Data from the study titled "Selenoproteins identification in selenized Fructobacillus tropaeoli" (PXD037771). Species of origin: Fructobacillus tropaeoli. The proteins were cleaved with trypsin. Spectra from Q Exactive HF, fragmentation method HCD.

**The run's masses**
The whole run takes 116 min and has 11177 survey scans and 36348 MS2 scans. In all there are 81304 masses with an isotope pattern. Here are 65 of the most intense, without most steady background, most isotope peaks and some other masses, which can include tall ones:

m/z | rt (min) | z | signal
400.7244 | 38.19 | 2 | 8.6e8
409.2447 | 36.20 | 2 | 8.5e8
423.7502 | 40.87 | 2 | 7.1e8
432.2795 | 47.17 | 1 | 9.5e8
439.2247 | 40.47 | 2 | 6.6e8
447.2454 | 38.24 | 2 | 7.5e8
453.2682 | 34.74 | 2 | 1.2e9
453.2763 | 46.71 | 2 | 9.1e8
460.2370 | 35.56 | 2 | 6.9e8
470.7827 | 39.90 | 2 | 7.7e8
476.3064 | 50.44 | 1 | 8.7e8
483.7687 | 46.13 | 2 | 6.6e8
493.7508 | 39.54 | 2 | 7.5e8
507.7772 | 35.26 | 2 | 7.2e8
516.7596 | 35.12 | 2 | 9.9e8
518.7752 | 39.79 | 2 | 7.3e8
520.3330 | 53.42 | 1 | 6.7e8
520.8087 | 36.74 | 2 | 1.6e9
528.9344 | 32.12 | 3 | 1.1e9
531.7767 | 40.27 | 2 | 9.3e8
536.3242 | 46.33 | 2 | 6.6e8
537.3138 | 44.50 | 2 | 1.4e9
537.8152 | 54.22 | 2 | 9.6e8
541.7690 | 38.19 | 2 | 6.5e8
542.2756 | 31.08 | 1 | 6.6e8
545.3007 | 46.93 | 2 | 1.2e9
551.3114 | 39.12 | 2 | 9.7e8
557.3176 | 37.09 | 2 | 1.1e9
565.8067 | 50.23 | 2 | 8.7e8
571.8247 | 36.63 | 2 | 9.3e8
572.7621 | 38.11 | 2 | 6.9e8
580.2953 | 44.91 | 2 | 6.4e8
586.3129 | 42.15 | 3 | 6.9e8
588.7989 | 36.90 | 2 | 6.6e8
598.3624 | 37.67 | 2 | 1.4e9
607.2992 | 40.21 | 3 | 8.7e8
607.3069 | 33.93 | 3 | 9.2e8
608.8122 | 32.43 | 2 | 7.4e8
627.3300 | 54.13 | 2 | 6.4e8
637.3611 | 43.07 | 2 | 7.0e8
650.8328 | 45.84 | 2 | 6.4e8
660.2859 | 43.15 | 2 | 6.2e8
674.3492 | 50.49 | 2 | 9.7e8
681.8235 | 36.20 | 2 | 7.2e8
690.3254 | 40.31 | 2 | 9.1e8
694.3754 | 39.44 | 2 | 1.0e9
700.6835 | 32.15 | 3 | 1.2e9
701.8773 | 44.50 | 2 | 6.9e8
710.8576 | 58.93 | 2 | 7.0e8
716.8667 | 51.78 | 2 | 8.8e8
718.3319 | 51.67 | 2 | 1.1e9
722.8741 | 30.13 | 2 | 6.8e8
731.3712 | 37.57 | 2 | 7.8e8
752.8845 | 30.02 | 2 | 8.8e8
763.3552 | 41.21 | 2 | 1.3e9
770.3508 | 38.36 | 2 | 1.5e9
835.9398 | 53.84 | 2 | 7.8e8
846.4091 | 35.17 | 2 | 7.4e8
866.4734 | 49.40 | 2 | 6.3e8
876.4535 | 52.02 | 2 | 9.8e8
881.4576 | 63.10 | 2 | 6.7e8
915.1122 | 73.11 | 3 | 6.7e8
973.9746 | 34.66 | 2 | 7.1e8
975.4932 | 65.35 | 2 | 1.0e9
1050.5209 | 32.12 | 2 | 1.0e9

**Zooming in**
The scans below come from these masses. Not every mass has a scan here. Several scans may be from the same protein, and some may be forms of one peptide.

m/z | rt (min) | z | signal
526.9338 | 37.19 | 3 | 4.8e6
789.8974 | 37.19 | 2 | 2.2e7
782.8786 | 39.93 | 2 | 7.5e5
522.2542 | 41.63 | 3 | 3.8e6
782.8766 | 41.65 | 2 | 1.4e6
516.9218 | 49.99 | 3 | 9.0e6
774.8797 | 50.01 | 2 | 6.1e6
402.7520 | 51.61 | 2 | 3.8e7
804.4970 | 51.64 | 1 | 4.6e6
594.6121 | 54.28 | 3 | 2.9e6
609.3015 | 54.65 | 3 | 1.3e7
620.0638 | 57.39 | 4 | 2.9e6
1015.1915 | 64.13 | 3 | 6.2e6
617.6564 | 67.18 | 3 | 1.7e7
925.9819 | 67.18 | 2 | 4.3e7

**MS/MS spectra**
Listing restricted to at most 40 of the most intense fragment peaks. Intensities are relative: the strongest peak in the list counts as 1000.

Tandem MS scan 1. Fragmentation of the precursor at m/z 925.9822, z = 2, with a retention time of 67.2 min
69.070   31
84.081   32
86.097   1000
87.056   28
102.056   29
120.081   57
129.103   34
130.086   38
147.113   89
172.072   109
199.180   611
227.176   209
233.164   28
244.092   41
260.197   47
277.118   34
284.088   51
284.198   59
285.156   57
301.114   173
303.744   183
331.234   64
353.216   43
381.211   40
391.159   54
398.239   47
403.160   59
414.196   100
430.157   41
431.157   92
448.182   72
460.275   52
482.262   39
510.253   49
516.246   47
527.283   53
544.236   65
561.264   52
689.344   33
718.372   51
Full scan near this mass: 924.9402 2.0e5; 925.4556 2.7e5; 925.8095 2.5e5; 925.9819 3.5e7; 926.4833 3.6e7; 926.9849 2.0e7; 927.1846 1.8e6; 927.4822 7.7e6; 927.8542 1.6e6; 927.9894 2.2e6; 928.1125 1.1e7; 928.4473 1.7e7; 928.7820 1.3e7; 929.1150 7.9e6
Matched peaks:
imm(K-NH3) 84.08
imm(L/I) 86.10
imm(N) 87.06
imm(E) 102.06
imm(F) 120.08
y1-H2O 129.10
y1-NH3 130.09
y1 147.11
internal GN 172.07
a2 199.18
b2 227.18
internal NE 244.09
y2 260.20
internal EF 277.12
b3 284.20
internal IGN 285.16
internal GNE 301.11
y3 331.23
b4-NH3 381.21
internal NEF 391.16
b4 398.24
internal IGNE 414.20
internal NDEA 430.16
internal GNEF 448.18
y4 460.28
b5-NH3 510.25
b5 527.28
y6 689.34
Proposed peptide: IIGNEFIEVFNDEAIK
How sure: 99%
Protein: GMP synthase [glutamine-hydrolyzing] (guaA, A0ABN9YSB5)

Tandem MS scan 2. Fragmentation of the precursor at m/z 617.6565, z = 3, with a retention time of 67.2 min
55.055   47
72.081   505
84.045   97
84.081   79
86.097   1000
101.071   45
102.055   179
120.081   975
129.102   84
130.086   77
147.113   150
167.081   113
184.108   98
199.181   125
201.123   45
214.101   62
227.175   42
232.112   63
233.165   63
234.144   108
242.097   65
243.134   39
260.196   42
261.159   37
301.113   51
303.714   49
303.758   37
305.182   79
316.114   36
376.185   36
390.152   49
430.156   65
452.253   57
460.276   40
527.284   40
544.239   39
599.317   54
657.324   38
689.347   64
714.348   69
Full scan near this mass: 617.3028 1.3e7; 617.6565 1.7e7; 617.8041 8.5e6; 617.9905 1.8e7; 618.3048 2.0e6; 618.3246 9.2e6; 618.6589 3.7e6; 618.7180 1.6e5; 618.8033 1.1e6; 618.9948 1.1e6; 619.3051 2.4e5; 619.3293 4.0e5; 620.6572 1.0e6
The same neutral mass as scan 1, at another charge and at about the same time. Recurring here: that scan's b2, b5, y1, y2, y4 and y6.
Matched peaks:
imm(V) 72.08
imm(E-H2O) 84.05
imm(K-NH3) 84.08
imm(L/I) 86.10
imm(E) 102.06
imm(F) 120.08
y1-H2O 129.10
y1-NH3 130.09
y1 147.11
a2 199.18
b2 227.18
internal FI-CO 233.17
internal IE 243.13
y2 260.20
internal FI 261.16
internal GNE 301.11
internal DEA 316.11
internal EVF 376.19
internal NDEA 430.16
y4 460.28
b5 527.28
b6-NH3 657.32
y6 689.35
Proposed peptide: IIGNEFIEVFNDEAIK
How sure: 90%
Protein: GMP synthase [glutamine-hydrolyzing] (guaA, A0ABN9YSB5)

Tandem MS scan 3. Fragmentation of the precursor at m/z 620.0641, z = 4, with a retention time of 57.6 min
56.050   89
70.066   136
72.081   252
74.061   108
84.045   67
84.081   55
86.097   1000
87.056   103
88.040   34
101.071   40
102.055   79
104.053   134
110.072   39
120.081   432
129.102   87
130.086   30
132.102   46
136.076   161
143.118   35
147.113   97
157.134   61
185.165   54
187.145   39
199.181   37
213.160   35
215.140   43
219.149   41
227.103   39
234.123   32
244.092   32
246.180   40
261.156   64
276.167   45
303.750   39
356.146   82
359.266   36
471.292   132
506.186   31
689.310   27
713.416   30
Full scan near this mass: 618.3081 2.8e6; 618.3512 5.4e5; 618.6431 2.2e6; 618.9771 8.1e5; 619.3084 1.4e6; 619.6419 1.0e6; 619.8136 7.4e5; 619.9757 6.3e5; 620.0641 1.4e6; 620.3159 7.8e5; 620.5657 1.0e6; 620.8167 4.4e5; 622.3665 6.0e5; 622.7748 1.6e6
Matched peaks:
imm(P) 70.07
imm(V) 72.08
y1++ 74.06
imm(E-H2O) 84.05
imm(K-NH3) 84.08
imm(L/I) 86.10
imm(N) 87.06
imm(E) 102.06
imm(M) 104.05
imm(H) 110.07
imm(F) 120.08
y1-H2O 129.10
y1-NH3 130.09
y1 147.11
internal TL-CO 187.15
internal TL 215.14
internal PE 227.10
y2 261.16
internal PEE 356.15
y4 471.29
b7 689.31
y6 713.42
Proposed peptide: SHHNVGGLPEEMNFTLIEPLNK via the M+1 peak
How sure: 60%
Other possibilities: another sequence or form (prob. 40%)
Protein: GMP synthase [glutamine-hydrolyzing] (guaA, A0ABN9YSB5), if the peptide is right

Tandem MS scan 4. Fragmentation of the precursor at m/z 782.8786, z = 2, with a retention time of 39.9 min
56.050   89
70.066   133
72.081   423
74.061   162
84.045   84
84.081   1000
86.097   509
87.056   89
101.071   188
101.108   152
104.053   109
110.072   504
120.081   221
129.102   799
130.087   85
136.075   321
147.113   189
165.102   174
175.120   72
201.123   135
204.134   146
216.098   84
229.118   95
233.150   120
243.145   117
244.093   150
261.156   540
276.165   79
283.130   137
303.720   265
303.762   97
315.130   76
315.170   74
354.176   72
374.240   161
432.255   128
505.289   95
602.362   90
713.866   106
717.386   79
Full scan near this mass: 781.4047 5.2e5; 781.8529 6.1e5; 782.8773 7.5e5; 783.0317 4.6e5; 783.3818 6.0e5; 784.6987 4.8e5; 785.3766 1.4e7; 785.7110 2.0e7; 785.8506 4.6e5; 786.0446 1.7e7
Matched peaks:
imm(V) 72.08
imm(E-H2O) 84.05
imm(K-NH3) 84.08
imm(L/I) 86.10
imm(N) 87.06
imm(Q) 101.07
a1 101.11
imm(M) 104.05
y1-H2O 129.10
y1-NH3 130.09
y1 147.11
y2 204.13
b2 243.15
y3 261.16
internal NEA 315.13
b3-H2O 354.18
y4 374.24
Proposed peptide: KNEAQQVM(ox)DMLGGK
How sure: 85%
Other possibilities: KNEAQQVMDM(ox)LGGK (prob. 5%)
The fragments leave the site open.
Protein: GMP synthase [glutamine-hydrolyzing] (guaA, A0ABN9YSB5)

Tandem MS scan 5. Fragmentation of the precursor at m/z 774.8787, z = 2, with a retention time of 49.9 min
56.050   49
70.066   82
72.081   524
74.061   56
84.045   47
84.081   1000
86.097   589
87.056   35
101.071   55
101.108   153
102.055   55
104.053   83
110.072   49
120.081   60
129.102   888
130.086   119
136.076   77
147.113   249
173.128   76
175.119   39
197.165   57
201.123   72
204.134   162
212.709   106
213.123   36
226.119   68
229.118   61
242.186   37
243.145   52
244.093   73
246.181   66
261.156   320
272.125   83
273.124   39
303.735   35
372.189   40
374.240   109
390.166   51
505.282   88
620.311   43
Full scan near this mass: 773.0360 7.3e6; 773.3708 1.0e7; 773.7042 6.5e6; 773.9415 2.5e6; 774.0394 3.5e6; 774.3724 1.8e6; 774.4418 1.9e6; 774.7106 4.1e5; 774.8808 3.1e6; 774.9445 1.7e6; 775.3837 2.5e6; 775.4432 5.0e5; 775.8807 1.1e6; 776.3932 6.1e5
Relative to scan 4, the neutral mass is about 16.00 Da lighter. Shared peaks include scan 4's b2, y1, y2, y3 and y4.
Matched peaks:
imm(V) 72.08
imm(E-H2O) 84.05
imm(K-NH3) 84.08
imm(L/I) 86.10
imm(N) 87.06
imm(Q) 101.07
a1 101.11
imm(E) 102.06
imm(M) 104.05
y1-H2O 129.10
y1-NH3 130.09
y1 147.11
y2 204.13
b2-NH3 226.12
b2 243.15
internal NE 244.09
y3 261.16
b3 372.19
y4 374.24
y5 505.28
y6 620.31
Proposed peptide: KNEAQQVMDMLGGK
How sure: 99%
Protein: GMP synthase [glutamine-hydrolyzing] (guaA, A0ABN9YSB5)

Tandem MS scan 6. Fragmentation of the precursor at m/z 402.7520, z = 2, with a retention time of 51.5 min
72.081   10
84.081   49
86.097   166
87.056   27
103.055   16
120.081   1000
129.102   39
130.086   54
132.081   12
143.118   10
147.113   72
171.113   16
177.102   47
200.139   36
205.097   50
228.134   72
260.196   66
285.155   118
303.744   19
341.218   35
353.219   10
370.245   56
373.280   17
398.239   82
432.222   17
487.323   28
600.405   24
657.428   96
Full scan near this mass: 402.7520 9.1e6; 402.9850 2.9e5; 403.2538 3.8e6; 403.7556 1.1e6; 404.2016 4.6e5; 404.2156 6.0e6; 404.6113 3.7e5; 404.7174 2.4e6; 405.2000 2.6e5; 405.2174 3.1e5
Matched peaks:
imm(K-NH3) 84.08
imm(L/I) 86.10
imm(N) 87.06
imm(F) 120.08
y1-H2O 129.10
y1-NH3 130.09
internal GL-CO 143.12
y1 147.11
internal GL 171.11
a2 177.10
internal LN-CO 200.14
b2 205.10
internal LN 228.13
y2 260.20
internal GLN 285.16
internal LNI 341.22
y3 373.28
internal GLNI 398.24
b4 432.22
y4 487.32
y5 600.41
y6 657.43
Proposed peptide: FGLNIIK
How sure: 99%
Protein: GMP synthase [glutamine-hydrolyzing] (guaA, A0ABN9YSB5)

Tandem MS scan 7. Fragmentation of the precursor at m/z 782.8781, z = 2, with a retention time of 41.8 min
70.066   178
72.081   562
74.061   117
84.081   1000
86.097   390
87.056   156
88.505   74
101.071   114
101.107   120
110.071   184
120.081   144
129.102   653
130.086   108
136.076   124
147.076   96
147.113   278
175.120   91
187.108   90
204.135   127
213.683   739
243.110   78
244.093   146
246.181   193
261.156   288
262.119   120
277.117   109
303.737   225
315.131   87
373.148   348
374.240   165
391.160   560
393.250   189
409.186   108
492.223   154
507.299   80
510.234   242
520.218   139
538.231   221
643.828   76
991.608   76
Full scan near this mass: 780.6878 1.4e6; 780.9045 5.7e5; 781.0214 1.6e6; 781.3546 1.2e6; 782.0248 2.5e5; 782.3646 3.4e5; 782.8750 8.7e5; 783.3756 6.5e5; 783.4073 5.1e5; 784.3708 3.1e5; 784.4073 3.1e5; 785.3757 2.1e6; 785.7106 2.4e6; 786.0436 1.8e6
The same precursor as scan 4, but 2 min later. The peaks in common include scan 4's y1, y2, y3 and y4.
Matched peaks:
imm(V) 72.08
imm(K-NH3) 84.08
imm(L/I) 86.10
imm(N) 87.06
imm(Q) 101.07
a1 101.11
y1-H2O 129.10
y1-NH3 130.09
y1 147.11
y2-NH3 187.11
y2 204.14
y3 261.16
internal NEA 315.13
y4 374.24
Proposed peptide: KNEAQQVM(ox)DMLGGK
How sure: 65%
Other possibilities: KNEAQQVMDM(ox)LGGK (prob. 25%)
The fragments leave the site open.
Protein: GMP synthase [glutamine-hydrolyzing] (guaA, A0ABN9YSB5)

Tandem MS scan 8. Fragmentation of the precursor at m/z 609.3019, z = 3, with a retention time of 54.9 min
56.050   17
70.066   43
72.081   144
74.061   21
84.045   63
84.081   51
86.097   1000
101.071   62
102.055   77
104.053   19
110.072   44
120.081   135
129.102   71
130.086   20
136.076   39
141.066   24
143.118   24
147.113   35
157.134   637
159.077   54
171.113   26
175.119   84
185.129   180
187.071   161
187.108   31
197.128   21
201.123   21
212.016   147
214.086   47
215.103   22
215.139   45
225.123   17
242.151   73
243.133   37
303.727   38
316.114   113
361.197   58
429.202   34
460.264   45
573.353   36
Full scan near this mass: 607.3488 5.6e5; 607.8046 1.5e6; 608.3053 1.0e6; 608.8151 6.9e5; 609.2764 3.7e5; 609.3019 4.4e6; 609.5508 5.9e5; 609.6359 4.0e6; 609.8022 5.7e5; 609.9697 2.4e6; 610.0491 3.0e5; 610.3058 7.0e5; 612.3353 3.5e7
Matched peaks:
imm(V) 72.08
imm(E-H2O) 84.05
imm(L/I) 86.10
imm(Q) 101.07
imm(E) 102.06
imm(M) 104.05
imm(H) 110.07
internal LG-CO 143.12
a2 157.13
internal GE-CO 159.08
internal LG 171.11
y1 175.12
b2 185.13
internal GE 187.07
internal EL-CO 215.14
internal EL-H2O 225.12
b3 242.15
internal EL 243.13
internal GEE 316.11
y2 361.20
internal LGEE 429.20
y3 460.26
y4 573.35
Proposed peptide: ALGEELQMDHELVWR
How sure: 90%
Protein: GMP synthase [glutamine-hydrolyzing] (guaA, A0ABN9YSB5)

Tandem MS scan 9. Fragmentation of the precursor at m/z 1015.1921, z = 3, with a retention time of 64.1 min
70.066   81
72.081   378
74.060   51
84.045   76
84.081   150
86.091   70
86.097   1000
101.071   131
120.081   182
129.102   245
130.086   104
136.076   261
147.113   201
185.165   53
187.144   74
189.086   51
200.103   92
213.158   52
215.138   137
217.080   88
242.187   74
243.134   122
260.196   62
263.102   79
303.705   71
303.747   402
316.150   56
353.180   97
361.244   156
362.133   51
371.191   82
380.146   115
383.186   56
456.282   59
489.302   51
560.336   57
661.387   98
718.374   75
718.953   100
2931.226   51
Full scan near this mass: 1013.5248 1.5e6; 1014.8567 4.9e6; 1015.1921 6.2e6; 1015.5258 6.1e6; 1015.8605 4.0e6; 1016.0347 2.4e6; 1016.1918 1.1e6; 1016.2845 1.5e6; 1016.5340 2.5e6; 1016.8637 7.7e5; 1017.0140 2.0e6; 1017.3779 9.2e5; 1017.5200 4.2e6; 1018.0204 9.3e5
Matched peaks:
imm(V) 72.08
y1++ 74.06
imm(E-H2O) 84.05
imm(K-NH3) 84.08
imm(L/I) 86.10
imm(Q) 101.07
imm(F) 120.08
y1-H2O 129.10
y1-NH3 130.09
imm(Y) 136.08
y1 147.11
internal VI-CO 185.17
internal TL-CO 187.14
internal TD-CO 189.09
internal AQ 200.10
internal VI 213.16
internal TL 215.14
internal TD 217.08
b2 242.19
internal IE 243.13
y2 260.20
internal DF 263.10
internal TDV 316.15
y3 361.24
internal YTD-H2O 362.13
internal YTD 380.15
b4 456.28
y4 489.30
y5 560.34
y6 661.39
b6 718.37
Proposed peptide: LKDVDFLAQGTLYTDVIESGTDTAQTIK via the M+1 peak
How sure: 90%
Protein: GMP synthase [glutamine-hydrolyzing] (guaA, A0ABN9YSB5)

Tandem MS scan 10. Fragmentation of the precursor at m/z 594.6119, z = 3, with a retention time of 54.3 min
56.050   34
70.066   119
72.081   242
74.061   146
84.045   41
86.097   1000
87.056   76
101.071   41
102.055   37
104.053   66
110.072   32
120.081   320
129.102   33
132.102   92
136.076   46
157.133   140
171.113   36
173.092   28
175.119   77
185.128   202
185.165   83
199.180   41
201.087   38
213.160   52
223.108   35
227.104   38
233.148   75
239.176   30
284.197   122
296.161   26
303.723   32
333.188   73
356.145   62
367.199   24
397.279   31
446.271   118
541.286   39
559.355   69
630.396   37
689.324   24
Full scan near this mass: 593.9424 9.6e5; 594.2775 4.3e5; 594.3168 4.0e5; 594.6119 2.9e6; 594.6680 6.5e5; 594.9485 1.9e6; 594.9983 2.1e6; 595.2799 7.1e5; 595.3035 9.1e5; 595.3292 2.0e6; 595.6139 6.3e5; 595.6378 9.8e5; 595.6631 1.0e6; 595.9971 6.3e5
Matched peaks: none
Proposed peptide: no peptide assigned

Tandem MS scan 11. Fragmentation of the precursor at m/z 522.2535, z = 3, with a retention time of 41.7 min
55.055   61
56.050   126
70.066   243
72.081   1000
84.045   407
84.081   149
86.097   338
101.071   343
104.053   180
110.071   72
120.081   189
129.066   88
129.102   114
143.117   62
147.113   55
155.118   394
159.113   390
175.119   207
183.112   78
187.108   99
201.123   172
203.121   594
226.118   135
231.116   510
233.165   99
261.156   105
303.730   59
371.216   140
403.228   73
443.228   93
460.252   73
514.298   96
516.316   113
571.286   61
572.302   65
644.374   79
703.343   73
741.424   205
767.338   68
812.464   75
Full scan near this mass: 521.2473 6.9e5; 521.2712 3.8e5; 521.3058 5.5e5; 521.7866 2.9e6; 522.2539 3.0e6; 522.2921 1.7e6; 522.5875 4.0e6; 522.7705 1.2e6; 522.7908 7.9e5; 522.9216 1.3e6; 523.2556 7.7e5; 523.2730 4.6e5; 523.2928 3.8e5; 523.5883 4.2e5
Matched peaks:
imm(V) 72.08
imm(E-H2O) 84.05
imm(K-NH3) 84.08
imm(L/I) 86.10
imm(Q) 101.07
imm(M) 104.05
y1-H2O 129.10
y1 147.11
y2-NH3 187.11
b2-NH3 226.12
y3 261.16
b4 443.23
b5 571.29
y7-CH4SO 703.34
y7 767.34
Proposed peptide: KNEAQQVM(ox)DMLGGK
How sure: 50%
Other possibilities: KNEAQQVMDM(ox)LGGK (prob. 40%)
The fragments leave the site open.
Protein: GMP synthase [glutamine-hydrolyzing] (guaA, A0ABN9YSB5)

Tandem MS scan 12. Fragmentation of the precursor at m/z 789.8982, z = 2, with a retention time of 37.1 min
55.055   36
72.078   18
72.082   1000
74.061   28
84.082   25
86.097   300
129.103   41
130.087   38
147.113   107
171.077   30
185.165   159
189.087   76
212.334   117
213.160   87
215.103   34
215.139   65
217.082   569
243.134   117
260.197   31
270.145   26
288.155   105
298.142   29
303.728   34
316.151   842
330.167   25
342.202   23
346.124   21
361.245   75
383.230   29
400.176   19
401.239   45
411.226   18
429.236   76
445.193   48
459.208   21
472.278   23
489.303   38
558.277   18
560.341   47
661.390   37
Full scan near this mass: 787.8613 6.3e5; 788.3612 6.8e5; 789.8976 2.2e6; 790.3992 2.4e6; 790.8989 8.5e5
Matched peaks:
imm(V) 72.08
a1 74.06
imm(K-NH3) 84.08
imm(L/I) 86.10
y1-H2O 129.10
y1-NH3 130.09
y1 147.11
internal VI-CO 185.17
a2 189.09
internal VI 213.16
internal DV 215.10
internal TI 215.14
b2 217.08
internal IE 243.13
y2 260.20
a3 288.16
b3-H2O 298.14
b3 316.15
internal IES 330.17
internal VIE 342.20
y3 361.25
a4 401.24
b4-H2O 411.23
b4 429.24
y4-NH3 472.28
y4 489.30
b5 558.28
y5 560.34
y6 661.39
Proposed peptide: TDVIESGTDTAQTIK
How sure: 99%
Protein: GMP synthase [glutamine-hydrolyzing] (guaA, A0ABN9YSB5)

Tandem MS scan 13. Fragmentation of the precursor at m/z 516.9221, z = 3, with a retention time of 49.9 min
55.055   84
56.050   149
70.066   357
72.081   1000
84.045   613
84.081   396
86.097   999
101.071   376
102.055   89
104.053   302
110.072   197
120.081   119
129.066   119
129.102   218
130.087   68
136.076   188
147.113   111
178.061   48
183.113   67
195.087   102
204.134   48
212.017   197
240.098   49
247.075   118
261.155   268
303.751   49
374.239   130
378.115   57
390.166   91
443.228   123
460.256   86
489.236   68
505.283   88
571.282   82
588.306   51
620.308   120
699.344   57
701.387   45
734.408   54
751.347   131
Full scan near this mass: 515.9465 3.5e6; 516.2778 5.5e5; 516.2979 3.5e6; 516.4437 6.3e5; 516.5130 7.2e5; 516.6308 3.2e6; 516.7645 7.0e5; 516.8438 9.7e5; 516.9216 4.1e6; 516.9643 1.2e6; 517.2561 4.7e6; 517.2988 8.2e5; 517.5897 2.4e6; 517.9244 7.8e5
Same neutral mass as scan 5, at another charge and at about the same time. Recurring here: that scan's y1, y2, y3, y4, y5 and y6.
Matched peaks:
imm(V) 72.08
imm(E-H2O) 84.05
imm(K-NH3) 84.08
imm(L/I) 86.10
imm(Q) 101.07
imm(E) 102.06
imm(M) 104.05
y1-H2O 129.10
y1-NH3 130.09
y1 147.11
y2 204.13
internal MD 247.08
y3 261.16
y4 374.24
internal MDM 378.12
b4 443.23
y5 505.28
b5 571.28
y6 620.31
b6 699.34
y7 751.35
Proposed peptide: KNEAQQVMDMLGGK
How sure: 99%
Protein: GMP synthase [glutamine-hydrolyzing] (guaA, A0ABN9YSB5)

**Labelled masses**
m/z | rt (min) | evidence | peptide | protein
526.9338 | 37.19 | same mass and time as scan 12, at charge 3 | TDVIESGTDTAQTIK | guaA
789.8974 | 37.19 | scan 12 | TDVIESGTDTAQTIK | guaA
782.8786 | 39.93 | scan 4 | KNEAQQVM(ox)DMLGGK (site uncertain) | guaA
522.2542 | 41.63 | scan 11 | KNEAQQVM(ox)DMLGGK (site uncertain) | guaA
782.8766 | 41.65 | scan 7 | KNEAQQVM(ox)DMLGGK (site uncertain) | guaA
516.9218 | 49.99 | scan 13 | KNEAQQVMDMLGGK | guaA
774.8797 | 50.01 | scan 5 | KNEAQQVMDMLGGK | guaA
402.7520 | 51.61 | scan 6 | FGLNIIK | guaA
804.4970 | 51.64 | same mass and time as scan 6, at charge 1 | FGLNIIK | guaA
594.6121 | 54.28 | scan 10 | unlabelled | -
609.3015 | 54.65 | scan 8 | ALGEELQMDHELVWR | guaA
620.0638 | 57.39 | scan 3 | SHHNVGGLPEEMNFTLIEPLNK via the M+1 peak (uncertain) | guaA, if the peptide is right
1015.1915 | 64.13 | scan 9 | LKDVDFLAQGTLYTDVIESGTDTAQTIK via the M+1 peak | guaA
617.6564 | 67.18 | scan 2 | IIGNEFIEVFNDEAIK | guaA
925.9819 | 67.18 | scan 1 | IIGNEFIEVFNDEAIK | guaA

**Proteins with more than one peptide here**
- Scans 1, 2, 4, 5, 6, 7, 8, 9, 11, 12 and 13: 6 peptides of GMP synthase [glutamine-hydrolyzing] (guaA, A0ABN9YSB5). These scans cover residues 258-278, 301-344 and 374-388 of its 513 residues. Scan 3 may belong here too.